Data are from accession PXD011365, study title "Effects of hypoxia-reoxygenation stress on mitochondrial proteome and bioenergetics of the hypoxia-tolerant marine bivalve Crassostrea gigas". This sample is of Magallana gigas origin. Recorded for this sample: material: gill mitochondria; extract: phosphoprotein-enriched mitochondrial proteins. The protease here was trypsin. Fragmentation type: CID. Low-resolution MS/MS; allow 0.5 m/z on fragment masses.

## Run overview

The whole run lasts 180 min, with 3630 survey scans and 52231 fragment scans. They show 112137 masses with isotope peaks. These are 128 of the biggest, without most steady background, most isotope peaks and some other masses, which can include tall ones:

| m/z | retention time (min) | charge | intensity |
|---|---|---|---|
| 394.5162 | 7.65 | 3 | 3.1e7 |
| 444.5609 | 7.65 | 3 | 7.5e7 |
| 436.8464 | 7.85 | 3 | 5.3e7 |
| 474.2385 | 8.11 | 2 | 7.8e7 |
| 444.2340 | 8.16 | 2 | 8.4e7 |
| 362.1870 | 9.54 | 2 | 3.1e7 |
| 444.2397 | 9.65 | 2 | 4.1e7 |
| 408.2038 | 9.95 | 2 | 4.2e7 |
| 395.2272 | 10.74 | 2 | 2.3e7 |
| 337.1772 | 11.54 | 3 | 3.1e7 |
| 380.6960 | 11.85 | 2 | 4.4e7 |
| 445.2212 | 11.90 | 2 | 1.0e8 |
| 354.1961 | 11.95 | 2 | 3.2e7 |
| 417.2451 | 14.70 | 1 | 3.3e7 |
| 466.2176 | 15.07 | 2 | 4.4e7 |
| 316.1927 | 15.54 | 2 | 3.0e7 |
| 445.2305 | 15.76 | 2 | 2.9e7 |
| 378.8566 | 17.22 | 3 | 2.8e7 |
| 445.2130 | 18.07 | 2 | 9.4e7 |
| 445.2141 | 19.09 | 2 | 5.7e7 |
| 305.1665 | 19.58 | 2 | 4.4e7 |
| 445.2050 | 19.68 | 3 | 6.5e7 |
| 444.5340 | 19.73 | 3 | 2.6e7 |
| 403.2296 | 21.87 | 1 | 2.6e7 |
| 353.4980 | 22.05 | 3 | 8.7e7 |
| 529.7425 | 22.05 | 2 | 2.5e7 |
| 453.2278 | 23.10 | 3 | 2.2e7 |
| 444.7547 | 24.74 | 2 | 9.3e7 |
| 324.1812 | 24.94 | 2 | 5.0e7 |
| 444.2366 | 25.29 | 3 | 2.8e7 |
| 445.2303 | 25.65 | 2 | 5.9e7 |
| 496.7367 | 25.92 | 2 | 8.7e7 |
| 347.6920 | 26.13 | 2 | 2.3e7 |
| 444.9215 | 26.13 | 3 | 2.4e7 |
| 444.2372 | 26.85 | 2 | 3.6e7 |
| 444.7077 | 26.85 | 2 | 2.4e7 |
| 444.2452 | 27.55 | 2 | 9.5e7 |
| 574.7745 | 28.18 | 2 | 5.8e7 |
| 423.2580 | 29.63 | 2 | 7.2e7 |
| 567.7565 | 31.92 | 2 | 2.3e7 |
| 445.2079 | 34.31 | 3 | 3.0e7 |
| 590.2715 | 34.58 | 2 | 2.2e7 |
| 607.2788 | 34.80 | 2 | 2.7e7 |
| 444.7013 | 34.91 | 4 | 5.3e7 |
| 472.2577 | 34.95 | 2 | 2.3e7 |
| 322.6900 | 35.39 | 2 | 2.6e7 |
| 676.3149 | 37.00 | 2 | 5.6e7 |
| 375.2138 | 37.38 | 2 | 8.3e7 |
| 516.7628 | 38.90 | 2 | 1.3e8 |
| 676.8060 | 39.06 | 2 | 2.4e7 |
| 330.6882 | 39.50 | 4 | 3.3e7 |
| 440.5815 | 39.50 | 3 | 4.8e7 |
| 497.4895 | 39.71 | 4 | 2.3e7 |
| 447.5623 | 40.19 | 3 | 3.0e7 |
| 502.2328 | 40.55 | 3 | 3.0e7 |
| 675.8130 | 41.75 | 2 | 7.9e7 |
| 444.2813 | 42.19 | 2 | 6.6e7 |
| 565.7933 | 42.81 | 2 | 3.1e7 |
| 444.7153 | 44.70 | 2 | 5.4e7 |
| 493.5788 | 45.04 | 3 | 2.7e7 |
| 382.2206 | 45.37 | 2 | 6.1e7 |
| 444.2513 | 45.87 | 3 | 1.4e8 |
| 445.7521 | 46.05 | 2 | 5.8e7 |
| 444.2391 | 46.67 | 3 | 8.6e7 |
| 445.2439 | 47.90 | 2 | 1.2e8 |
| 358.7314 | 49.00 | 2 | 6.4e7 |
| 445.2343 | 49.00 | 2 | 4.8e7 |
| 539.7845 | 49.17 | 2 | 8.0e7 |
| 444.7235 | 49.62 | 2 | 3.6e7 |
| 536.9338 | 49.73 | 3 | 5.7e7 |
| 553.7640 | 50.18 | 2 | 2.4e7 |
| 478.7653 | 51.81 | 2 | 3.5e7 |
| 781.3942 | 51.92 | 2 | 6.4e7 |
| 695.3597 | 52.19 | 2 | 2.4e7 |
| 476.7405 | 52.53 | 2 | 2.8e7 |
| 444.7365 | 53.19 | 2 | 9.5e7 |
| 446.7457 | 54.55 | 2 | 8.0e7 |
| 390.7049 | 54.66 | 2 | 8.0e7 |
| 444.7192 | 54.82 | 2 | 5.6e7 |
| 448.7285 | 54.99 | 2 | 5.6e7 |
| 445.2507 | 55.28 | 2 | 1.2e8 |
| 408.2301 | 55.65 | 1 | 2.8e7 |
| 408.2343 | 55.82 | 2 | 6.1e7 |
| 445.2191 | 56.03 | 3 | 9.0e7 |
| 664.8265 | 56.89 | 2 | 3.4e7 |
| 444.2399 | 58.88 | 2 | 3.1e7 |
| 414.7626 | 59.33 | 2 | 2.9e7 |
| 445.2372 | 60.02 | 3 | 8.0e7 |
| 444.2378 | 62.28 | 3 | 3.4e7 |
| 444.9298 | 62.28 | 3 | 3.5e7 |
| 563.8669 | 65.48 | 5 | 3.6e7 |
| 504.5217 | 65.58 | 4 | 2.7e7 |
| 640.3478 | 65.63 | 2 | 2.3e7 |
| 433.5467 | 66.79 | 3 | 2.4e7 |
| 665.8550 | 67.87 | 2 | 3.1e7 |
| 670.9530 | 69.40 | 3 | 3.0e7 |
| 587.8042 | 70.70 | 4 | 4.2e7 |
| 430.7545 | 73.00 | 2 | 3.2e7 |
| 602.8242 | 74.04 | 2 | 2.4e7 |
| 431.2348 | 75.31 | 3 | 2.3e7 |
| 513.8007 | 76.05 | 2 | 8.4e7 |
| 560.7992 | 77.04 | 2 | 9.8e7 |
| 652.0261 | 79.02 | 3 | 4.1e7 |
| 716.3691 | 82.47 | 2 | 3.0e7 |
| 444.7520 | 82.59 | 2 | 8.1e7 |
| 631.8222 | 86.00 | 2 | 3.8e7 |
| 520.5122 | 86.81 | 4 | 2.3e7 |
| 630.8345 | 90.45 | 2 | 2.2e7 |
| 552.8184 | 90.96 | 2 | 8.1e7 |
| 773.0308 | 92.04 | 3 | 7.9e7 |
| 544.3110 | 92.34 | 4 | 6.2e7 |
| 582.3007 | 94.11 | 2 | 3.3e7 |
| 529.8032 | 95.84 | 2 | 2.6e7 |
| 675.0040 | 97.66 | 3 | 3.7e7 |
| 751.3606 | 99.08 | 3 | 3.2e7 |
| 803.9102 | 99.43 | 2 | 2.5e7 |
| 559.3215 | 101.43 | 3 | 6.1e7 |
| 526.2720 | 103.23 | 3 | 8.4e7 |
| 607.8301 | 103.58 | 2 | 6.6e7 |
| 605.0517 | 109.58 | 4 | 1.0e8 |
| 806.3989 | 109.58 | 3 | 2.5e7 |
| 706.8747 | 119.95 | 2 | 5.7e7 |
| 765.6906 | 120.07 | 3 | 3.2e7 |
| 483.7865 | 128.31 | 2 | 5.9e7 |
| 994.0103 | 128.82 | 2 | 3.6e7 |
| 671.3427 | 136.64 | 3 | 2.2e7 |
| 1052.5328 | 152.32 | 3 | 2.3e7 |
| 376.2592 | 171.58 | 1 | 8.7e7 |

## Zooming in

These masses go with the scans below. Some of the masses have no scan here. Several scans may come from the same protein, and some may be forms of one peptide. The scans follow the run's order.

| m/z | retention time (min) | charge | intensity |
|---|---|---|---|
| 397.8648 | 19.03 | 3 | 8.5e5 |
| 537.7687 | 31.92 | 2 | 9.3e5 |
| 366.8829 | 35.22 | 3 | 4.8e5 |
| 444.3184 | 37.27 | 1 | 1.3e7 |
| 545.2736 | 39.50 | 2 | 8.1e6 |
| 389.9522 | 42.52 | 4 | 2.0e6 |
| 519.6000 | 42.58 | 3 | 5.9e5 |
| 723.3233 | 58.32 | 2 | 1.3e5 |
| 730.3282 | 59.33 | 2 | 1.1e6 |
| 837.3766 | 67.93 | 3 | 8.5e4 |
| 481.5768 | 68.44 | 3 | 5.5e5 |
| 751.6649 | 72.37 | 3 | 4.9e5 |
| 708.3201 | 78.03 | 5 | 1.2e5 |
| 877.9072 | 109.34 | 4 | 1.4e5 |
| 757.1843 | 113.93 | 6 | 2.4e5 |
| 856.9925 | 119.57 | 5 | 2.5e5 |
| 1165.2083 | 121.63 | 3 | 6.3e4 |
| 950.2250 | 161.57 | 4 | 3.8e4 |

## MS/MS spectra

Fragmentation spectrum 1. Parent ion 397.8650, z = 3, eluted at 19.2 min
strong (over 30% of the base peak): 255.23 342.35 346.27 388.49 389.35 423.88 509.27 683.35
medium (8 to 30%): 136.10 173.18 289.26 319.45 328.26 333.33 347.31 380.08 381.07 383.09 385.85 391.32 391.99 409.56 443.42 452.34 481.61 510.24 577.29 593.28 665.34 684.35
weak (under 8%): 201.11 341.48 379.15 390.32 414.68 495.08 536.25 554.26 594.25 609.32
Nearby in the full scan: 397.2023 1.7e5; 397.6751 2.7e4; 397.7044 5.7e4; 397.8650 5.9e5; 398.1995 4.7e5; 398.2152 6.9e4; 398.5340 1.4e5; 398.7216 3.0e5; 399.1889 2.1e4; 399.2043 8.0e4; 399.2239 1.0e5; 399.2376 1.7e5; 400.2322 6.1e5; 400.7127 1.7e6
Shortlist:
1) (cam)-DGKPVEYGGGR, 0.40
2) D(cam)GKPVEYGGGR, 0.10
3) DGK(cam)PVEYGGGR, 0.10
4) something else, 0.40
Positional isomers that this scan does not fully resolve.
Protein: Protein disulfide-isomerase (A0A8W8IB15, Magallana gigas), if the peptide is right
Assignments for the leading candidate:
346.27: y4
255.23: y5(2+)
342.35: b6(2+)
509.27: y5 or b10(2+)
683.35: b6
423.88: b7(2+)
289.26: y3
333.33: b6-H2O(2+)
452.34: b8(2+)
136.10: Y immonium
684.35: b6 13C
173.18: b1
328.26: y4-H2O
391.99: precursor-H2O(3+)
443.42: b8-H2O(2+)
554.26: b5
414.68: b7-H2O(2+)
536.25: b5-H2O

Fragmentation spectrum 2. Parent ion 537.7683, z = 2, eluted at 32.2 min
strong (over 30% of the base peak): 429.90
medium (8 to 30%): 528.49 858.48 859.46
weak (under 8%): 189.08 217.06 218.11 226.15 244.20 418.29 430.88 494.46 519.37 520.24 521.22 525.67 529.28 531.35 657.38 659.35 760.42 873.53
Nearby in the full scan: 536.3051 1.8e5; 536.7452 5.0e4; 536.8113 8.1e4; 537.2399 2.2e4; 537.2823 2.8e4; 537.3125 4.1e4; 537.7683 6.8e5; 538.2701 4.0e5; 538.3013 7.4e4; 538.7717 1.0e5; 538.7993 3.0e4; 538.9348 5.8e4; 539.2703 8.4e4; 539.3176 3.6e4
Shortlist:
1) SEPETLAEAK, 0.99
Protein: Calnexin (A0A8W8L7P5, Magallana gigas)
Assignments:
429.90: y8(2+)
858.48: y8
528.49: precursor-H2O(2+)
859.46: y8 13C
217.06: b2
189.08: a2
657.38: b6
418.29: y4

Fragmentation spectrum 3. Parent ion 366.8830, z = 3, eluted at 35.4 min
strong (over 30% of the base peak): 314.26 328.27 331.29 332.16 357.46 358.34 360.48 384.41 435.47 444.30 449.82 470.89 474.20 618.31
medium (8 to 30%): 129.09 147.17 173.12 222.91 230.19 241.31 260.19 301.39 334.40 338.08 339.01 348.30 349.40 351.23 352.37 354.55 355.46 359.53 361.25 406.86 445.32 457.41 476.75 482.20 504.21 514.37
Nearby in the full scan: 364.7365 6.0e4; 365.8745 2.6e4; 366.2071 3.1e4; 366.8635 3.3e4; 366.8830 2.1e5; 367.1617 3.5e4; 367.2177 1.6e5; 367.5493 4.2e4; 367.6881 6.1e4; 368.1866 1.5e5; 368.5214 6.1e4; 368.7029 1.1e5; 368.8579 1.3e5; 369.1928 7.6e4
Shortlist:
1) KTGPPC(pam)IALK, 0.90
Protein: Protein disulfide-isomerase (A0A8W8IB15, Magallana gigas)
Assignments:
444.30: y4
328.27: b6(2+)
331.29: y3
384.41: b4 or b7(2+)
618.31: y5
435.47: y8(2+)
476.75: b9(2+) or y9-H2O(2+)
260.19: y2
230.19: b2
147.17: y1
445.32: y4 13C
406.86: y7(2+)
129.09: y1-H2O
222.91: y4(2+)
241.31: b5(2+)

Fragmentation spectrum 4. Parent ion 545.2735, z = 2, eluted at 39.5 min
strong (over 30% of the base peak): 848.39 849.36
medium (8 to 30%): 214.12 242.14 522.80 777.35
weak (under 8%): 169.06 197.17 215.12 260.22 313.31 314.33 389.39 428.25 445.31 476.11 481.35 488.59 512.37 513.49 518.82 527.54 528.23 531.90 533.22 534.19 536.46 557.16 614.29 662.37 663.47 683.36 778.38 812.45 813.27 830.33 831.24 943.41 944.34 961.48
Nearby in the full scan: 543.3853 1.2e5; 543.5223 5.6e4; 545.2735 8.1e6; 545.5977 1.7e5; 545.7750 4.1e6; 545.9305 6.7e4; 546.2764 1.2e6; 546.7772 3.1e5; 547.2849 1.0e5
Shortlist:
1) (cam)-ALADEGSEIK, 0.80
2) something else, 0.20
Protein: Protein disulfide-isomerase (A0A8W8IB15, Magallana gigas), if the peptide is right
Assignments:
848.39: y8
849.36: y8 13C
214.12: a2
777.35: y7
242.14: b2
778.38: y7 13C
533.22: y5
662.37: y6
943.41: b9
428.25: b4
260.22: y2
313.31: b3
476.11: y4
830.33: b8
534.19: y5 13C
536.46: precursor-H2O(2+)
481.35: y9(2+)
944.34: b9 13C
663.47: y6 13C
614.29: b6

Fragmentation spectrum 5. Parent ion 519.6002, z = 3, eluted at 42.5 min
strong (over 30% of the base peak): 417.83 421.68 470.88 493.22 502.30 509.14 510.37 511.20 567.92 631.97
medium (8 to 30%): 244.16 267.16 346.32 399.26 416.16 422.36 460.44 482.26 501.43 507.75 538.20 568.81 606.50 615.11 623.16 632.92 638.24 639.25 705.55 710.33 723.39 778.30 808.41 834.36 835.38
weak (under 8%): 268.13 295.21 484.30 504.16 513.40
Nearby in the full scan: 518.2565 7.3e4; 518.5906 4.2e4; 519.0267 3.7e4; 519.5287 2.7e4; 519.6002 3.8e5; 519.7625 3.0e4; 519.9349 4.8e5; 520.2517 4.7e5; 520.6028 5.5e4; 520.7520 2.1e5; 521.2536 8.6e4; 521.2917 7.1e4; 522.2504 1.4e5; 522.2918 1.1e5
Shortlist:
1) FFKDGKPVEYGGGR, 0.99
Protein: Protein disulfide-isomerase (A0A8W8IB15, Magallana gigas)
Assignments:
631.97: y12(2+)
567.92: y11(2+)
421.68: y12(3+)
510.37: y10(2+)
470.88: y13(3+)
509.14: y5
417.83: y8(2+)
638.24: y6
267.16: a2
834.36: y8
346.32: y4
705.55: y13(2+)
639.25: y6 13C
460.44: b8(2+)
723.39: b6
835.38: y8 13C
606.50: b10(2+)
538.20: b4
295.21: b2

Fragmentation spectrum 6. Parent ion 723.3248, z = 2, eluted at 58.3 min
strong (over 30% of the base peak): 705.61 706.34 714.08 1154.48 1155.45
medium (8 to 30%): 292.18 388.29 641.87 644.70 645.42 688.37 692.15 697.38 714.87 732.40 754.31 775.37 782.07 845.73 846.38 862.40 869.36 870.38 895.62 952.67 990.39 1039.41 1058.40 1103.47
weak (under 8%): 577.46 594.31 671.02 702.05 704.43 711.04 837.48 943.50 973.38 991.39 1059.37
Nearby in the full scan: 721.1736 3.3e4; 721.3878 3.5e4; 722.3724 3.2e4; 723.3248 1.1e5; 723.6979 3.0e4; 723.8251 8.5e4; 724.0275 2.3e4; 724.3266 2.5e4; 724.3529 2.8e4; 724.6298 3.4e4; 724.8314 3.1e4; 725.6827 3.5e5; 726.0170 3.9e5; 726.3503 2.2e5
Shortlist:
1) YQDGIDC(cam)GGAYVK, 0.99
Protein: Calnexin (A0A8W8L7P5, Magallana gigas)
Assignments:
1154.48: y11
1155.45: y11 13C
714.08: precursor-H2O(2+)
869.36: y8
292.18: b2
641.87: y12(2+)
754.31: y7
870.38: y8 13C
692.15: b6
1039.41: y10
594.31: y6

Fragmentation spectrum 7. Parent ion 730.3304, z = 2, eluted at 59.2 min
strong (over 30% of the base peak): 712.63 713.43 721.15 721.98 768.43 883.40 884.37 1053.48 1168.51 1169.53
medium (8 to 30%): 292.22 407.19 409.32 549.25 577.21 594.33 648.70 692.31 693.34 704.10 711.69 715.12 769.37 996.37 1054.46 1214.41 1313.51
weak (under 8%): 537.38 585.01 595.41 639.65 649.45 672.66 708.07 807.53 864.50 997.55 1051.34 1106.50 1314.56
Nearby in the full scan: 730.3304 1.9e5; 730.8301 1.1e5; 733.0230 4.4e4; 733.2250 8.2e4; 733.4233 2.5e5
Against scan 6, the neutral mass is about 14.01 Da heavier. The peaks in common include that scan's b2, b6 and y6. Shifted by that mass, divided by the ion's charge: scan 6's y7 to 768.43, y8 to 883.40, y10 to 1053.48, y11 to 1168.51, y12(2+) to 648.70.
Shortlist:
1) YQDGIDC(pam)GGAYVK, 0.90
Protein: Calnexin (A0A8W8L7P5, Magallana gigas)
Assignments:
1168.51: y11
721.15: precursor-H2O(2+)
883.40: y8
1169.53: y11 13C
768.43: y7
1053.48: y10
884.37: y8 13C
292.22: b2
692.31: b6
594.33: y6
769.37: y7 13C
1313.51: b12
407.19: b3
577.21: b5
1054.46: y10 13C
996.37: y9
549.25: a5
409.32: y3
1214.41: b11
648.70: y12(2+)
693.34: b6 13C
595.41: y6 13C
585.01: y11(2+)
537.38: y5
1314.56: b12 13C
997.55: y9 13C
1051.34: b10

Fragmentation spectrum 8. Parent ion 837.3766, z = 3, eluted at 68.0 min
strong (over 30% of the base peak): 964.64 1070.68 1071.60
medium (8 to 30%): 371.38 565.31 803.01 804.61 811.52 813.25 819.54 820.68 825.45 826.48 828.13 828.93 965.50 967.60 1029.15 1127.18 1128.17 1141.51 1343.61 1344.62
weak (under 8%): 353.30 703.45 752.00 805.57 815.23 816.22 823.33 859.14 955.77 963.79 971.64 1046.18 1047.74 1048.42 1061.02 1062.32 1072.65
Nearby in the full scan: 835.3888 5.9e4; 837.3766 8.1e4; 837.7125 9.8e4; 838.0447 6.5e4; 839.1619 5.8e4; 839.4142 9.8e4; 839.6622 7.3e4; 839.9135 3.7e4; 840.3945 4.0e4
Shortlist:
1) EKIPDPDAEKPEDWDENEPEK, 0.90
Protein: Calnexin (A0A8W8L7P5, Magallana gigas)
Assignments:
1070.68: y18(2+)
964.64: y16(2+)
1127.18: y19(2+)
371.38: b3
565.31: b5-H2O
823.33: y13(2+)
353.30: b3-H2O
752.00: y19(3+)

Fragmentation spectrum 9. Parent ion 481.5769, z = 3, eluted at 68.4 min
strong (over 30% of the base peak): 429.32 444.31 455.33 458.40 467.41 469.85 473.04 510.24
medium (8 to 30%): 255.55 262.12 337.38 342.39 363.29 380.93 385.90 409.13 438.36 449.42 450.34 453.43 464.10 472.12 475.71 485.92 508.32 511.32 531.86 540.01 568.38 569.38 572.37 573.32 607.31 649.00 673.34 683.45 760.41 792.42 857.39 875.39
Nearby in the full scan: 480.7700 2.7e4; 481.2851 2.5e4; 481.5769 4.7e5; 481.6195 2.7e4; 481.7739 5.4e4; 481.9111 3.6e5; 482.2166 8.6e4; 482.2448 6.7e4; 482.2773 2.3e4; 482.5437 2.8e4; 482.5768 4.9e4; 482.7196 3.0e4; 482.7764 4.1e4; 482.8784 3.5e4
Shortlist:
1) KPSAALDSYFTDK, 0.99
Protein: Calnexin (A0A8W8L7P5, Magallana gigas)
Assignments:
510.24: y4
458.40: b9-H2O(2+)
455.33: b5
467.41: b9(2+)
429.32: y7-H2O(2+)
568.38: b6
342.39: b7(2+)
438.36: y7(2+) or b5-NH3
380.93: y6(2+)
363.29: y3
385.90: b8(2+)
531.86: b10-H2O(2+)
857.39: y7-H2O
673.34: y5
760.41: y6
511.32: y4 13C
649.00: b12(2+) or y12-H2O(2+)
475.71: precursor-H2O(3+)
683.45: b7
875.39: y7
485.92: y8-H2O(2+)
569.38: b6 13C
337.38: y5(2+)
262.12: y2

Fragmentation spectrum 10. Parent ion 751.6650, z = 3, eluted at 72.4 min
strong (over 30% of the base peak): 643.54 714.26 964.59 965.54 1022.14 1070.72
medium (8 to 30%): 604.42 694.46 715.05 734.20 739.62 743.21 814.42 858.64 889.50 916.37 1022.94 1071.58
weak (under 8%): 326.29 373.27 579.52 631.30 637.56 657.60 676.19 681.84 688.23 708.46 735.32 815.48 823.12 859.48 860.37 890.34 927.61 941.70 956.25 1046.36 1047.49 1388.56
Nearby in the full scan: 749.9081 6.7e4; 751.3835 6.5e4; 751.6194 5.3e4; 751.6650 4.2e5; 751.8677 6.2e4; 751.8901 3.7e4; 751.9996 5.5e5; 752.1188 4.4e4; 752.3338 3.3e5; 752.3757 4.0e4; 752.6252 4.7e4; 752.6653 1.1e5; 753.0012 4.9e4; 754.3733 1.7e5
Compared with scan 8, the neutral mass is about 257.13 Da lighter. Recurring here: scan 8's y13(2+), y16(2+) and y18(2+).
Shortlist:
1) IPDPDAEKPEDWDENEPEK, 0.99
Protein: Calnexin (A0A8W8L7P5, Magallana gigas)
Assignments:
964.59: y16(2+)
714.26: y18(3+)
643.54: y16(3+)
1022.14: y17(2+)
1070.72: y18(2+)
858.64: y14(2+)
694.46: y11(2+)
916.37: y15(2+)
604.42: b11(2+)
373.27: y3
681.84: y17(3+)
326.29: b3
1046.36: y8
860.37: y7
823.12: y13(2+)

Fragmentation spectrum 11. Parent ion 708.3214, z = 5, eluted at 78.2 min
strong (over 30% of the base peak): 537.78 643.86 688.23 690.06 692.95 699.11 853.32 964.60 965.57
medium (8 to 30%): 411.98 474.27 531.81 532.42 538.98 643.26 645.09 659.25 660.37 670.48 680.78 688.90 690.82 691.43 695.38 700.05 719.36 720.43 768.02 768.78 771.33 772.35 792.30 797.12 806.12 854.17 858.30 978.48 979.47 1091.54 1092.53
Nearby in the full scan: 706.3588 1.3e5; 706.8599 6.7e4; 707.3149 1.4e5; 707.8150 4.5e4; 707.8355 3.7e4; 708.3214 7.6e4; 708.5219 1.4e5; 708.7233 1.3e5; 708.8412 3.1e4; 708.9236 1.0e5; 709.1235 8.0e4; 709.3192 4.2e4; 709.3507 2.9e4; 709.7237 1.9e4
Shortlist:
1) KPEDWDEKEKIPDPDAEKPEDWDENEPEK, 0.60
2) something else, 0.40
Protein: Calnexin (A0A8W8L7P5, Magallana gigas), if the peptide is right
Assignments:
964.60: y16(2+)
806.12: b13(2+)
643.26: b10(2+) or y16(3+)
771.33: b6
772.35: b6 13C
858.30: y14(2+)

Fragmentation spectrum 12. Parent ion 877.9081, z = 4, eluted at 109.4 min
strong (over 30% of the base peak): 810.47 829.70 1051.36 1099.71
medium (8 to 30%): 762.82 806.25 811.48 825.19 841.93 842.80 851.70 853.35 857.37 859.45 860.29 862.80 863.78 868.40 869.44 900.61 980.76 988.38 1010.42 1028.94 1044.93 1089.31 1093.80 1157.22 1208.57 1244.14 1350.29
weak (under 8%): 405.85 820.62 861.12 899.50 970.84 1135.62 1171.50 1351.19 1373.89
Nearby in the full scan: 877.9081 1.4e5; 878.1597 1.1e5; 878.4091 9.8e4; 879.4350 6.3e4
Shortlist:
1) LVPDPDAEKPKDWDEEM(ox)DGEWEAPLIENPK, 0.90
Protein: Calnexin (A0A8W8L7P5, Magallana gigas)
Assignments:
1099.71: y28(3+)
810.47: y7
1051.36: b27(3+)
1350.29: b23(2+)
868.40: b15(2+)
900.61: b23(3+)
1089.31: b28(3+)
1028.94: y26(3+)
1010.42: y9
811.48: y7 13C
859.45: b15-H2O(2+)
1157.22: b20(2+)
405.85: y7(2+)

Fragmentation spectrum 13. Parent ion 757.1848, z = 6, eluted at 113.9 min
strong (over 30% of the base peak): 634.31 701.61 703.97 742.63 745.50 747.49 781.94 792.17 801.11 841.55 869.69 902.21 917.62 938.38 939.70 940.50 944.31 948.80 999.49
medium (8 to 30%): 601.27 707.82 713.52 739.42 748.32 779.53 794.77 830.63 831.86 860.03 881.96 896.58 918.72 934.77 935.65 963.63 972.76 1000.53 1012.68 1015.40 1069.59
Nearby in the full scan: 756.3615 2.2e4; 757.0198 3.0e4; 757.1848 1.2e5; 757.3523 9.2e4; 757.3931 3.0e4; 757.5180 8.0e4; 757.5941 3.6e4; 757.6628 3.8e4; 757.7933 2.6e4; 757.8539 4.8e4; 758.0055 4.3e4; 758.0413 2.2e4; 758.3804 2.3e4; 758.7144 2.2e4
Shortlist:
1) EKIPDPDAEKPEDWDENEPEKIVDSEATKPDGWLEDENK as its M+1 isotope, 0.85
2) something else, 0.15
Protein: Calnexin (A0A8W8L7P5, Magallana gigas)
Assignments:
801.11: y21(3+)
634.31: y5
747.49: y6
902.21: b23(3+)
748.32: y6 13C
881.96: y23(3+)
1012.68: b26(3+)
1069.59: b18(2+)
860.03: y15(2+)

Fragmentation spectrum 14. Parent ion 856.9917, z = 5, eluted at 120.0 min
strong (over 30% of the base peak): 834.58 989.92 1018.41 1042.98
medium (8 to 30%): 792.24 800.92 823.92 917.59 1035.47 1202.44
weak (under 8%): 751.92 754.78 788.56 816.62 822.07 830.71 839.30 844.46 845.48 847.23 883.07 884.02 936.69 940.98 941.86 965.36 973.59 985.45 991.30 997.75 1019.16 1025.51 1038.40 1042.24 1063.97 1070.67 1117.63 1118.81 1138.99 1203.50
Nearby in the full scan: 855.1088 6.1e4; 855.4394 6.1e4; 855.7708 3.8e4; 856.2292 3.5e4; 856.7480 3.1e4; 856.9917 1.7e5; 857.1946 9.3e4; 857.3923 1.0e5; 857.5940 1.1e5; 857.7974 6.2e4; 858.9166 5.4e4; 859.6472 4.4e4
Shortlist:
1) IPDPDAEKPEDWDENEPEKIVDSEATKPDGWLEDENK as its M+1 isotope, 0.80
2) something else, 0.20
Protein: Calnexin (A0A8W8L7P5, Magallana gigas), if the peptide is right
Assignments:
989.92: b17(2+)
1202.44: y10
800.92: y21(3+)
917.59: y16(2+)
1203.50: y10 13C

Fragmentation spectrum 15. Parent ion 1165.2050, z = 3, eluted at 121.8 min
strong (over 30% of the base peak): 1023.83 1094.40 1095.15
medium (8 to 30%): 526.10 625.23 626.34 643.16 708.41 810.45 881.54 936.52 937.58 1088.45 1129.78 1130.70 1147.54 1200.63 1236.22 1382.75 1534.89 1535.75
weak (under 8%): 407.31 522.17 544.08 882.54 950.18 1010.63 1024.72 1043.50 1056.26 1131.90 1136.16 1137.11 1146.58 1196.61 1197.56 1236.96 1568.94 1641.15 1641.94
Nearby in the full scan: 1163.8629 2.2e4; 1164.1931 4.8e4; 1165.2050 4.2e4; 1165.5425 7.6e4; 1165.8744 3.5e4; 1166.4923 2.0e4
Shortlist:
1) LVPDPDAEKPKDWDEEMDGEWEAPLIENPK as its M+1 isotope, 0.85
2) something else, 0.15
Protein: Calnexin (A0A8W8L7P5, Magallana gigas)
Assignments:
1094.40: y18(2+) or y28(3+)
1023.83: y26(3+)
881.54: y8
708.41: b7
810.45: y7
1534.89: y26(2+)
1382.75: y12
1010.63: y9
882.54: y8 13C
407.31: b4-H2O
1196.61: y10

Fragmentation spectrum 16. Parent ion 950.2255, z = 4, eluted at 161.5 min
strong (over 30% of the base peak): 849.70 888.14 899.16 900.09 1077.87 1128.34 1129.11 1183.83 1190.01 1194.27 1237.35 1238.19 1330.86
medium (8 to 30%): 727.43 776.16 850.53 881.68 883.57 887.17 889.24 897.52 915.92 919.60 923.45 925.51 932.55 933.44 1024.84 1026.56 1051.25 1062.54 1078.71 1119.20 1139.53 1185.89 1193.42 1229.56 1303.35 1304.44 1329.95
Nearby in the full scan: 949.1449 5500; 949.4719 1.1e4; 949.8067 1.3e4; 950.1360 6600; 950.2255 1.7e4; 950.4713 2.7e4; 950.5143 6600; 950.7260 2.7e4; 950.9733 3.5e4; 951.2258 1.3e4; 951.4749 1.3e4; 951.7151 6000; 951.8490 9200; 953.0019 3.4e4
Shortlist:
1) MTPINAVGLELWSMTDEIVFDNFLVTDDKGVAEK, 0.90
Protein: Calnexin (A0A8W8L7P5, Magallana gigas)
Assignments:
1128.34: y20(2+)
899.16: y16(2+)
1237.35: y22(2+)
1077.87: y19(2+)
849.70: y15(2+)
1051.25: b19(2+)
1139.53: b11
727.43: b7
1024.84: y27(3+)
1119.20: y20-H2O(2+) or y30(3+)
897.52: b9
776.16: y14(2+)
1026.56: b10

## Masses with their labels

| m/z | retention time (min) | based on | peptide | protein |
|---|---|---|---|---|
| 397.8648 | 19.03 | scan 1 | (cam)-DGKPVEYGGGR (only a guess) | Protein disulfide-isomerase (A0A8W8IB15), if the peptide is right |
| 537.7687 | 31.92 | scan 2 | SEPETLAEAK | Calnexin (A0A8W8L7P5) |
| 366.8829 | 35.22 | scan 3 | KTGPPC(pam)IALK | Protein disulfide-isomerase (A0A8W8IB15) |
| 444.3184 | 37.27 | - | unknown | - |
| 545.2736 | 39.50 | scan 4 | (cam)-ALADEGSEIK (uncertain) | Protein disulfide-isomerase (A0A8W8IB15), if the peptide is right |
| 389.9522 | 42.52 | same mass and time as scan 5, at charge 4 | FFKDGKPVEYGGGR | Protein disulfide-isomerase (A0A8W8IB15) |
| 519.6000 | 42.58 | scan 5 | FFKDGKPVEYGGGR | Protein disulfide-isomerase (A0A8W8IB15) |
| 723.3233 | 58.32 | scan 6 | YQDGIDC(cam)GGAYVK | Calnexin (A0A8W8L7P5) |
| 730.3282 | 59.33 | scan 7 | YQDGIDC(pam)GGAYVK | Calnexin (A0A8W8L7P5) |
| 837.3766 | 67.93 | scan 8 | EKIPDPDAEKPEDWDENEPEK | Calnexin (A0A8W8L7P5) |
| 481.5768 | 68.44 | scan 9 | KPSAALDSYFTDK | Calnexin (A0A8W8L7P5) |
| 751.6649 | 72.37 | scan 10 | IPDPDAEKPEDWDENEPEK | Calnexin (A0A8W8L7P5) |
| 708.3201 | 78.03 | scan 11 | KPEDWDEKEKIPDPDAEKPEDWDENEPEK (uncertain) | Calnexin (A0A8W8L7P5), if the peptide is right |
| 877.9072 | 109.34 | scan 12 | LVPDPDAEKPKDWDEEM(ox)DGEWEAPLIENPK | Calnexin (A0A8W8L7P5) |
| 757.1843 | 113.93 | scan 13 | EKIPDPDAEKPEDWDENEPEKIVDSEATKPDGWLEDENK as its M+1 isotope | Calnexin (A0A8W8L7P5) |
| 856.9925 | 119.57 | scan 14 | IPDPDAEKPEDWDENEPEKIVDSEATKPDGWLEDENK as its M+1 isotope (uncertain) | Calnexin (A0A8W8L7P5), if the peptide is right |
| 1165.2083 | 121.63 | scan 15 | LVPDPDAEKPKDWDEEMDGEWEAPLIENPK as its M+1 isotope | Calnexin (A0A8W8L7P5) |
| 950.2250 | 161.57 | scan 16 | MTPINAVGLELWSMTDEIVFDNFLVTDDKGVAEK | Calnexin (A0A8W8L7P5) |

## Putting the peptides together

- Scans 2, 6, 7, 8, 9, 10, 12, 13, 15 and 16: 8 peptides of Calnexin (A0A8W8L7P5, Magallana gigas). These scans cover residues 143-155, 210-222, 280-348, 405-438 and 498-507 of its 588 residues. Scans 11 and 14 may belong here too.
- Scans 3 and 5: 2 peptides of Protein disulfide-isomerase (A0A8W8IB15, Magallana gigas). These scans cover residues 102-115 and 127-136 of its 495 residues. Scans 1 and 4 may belong here too.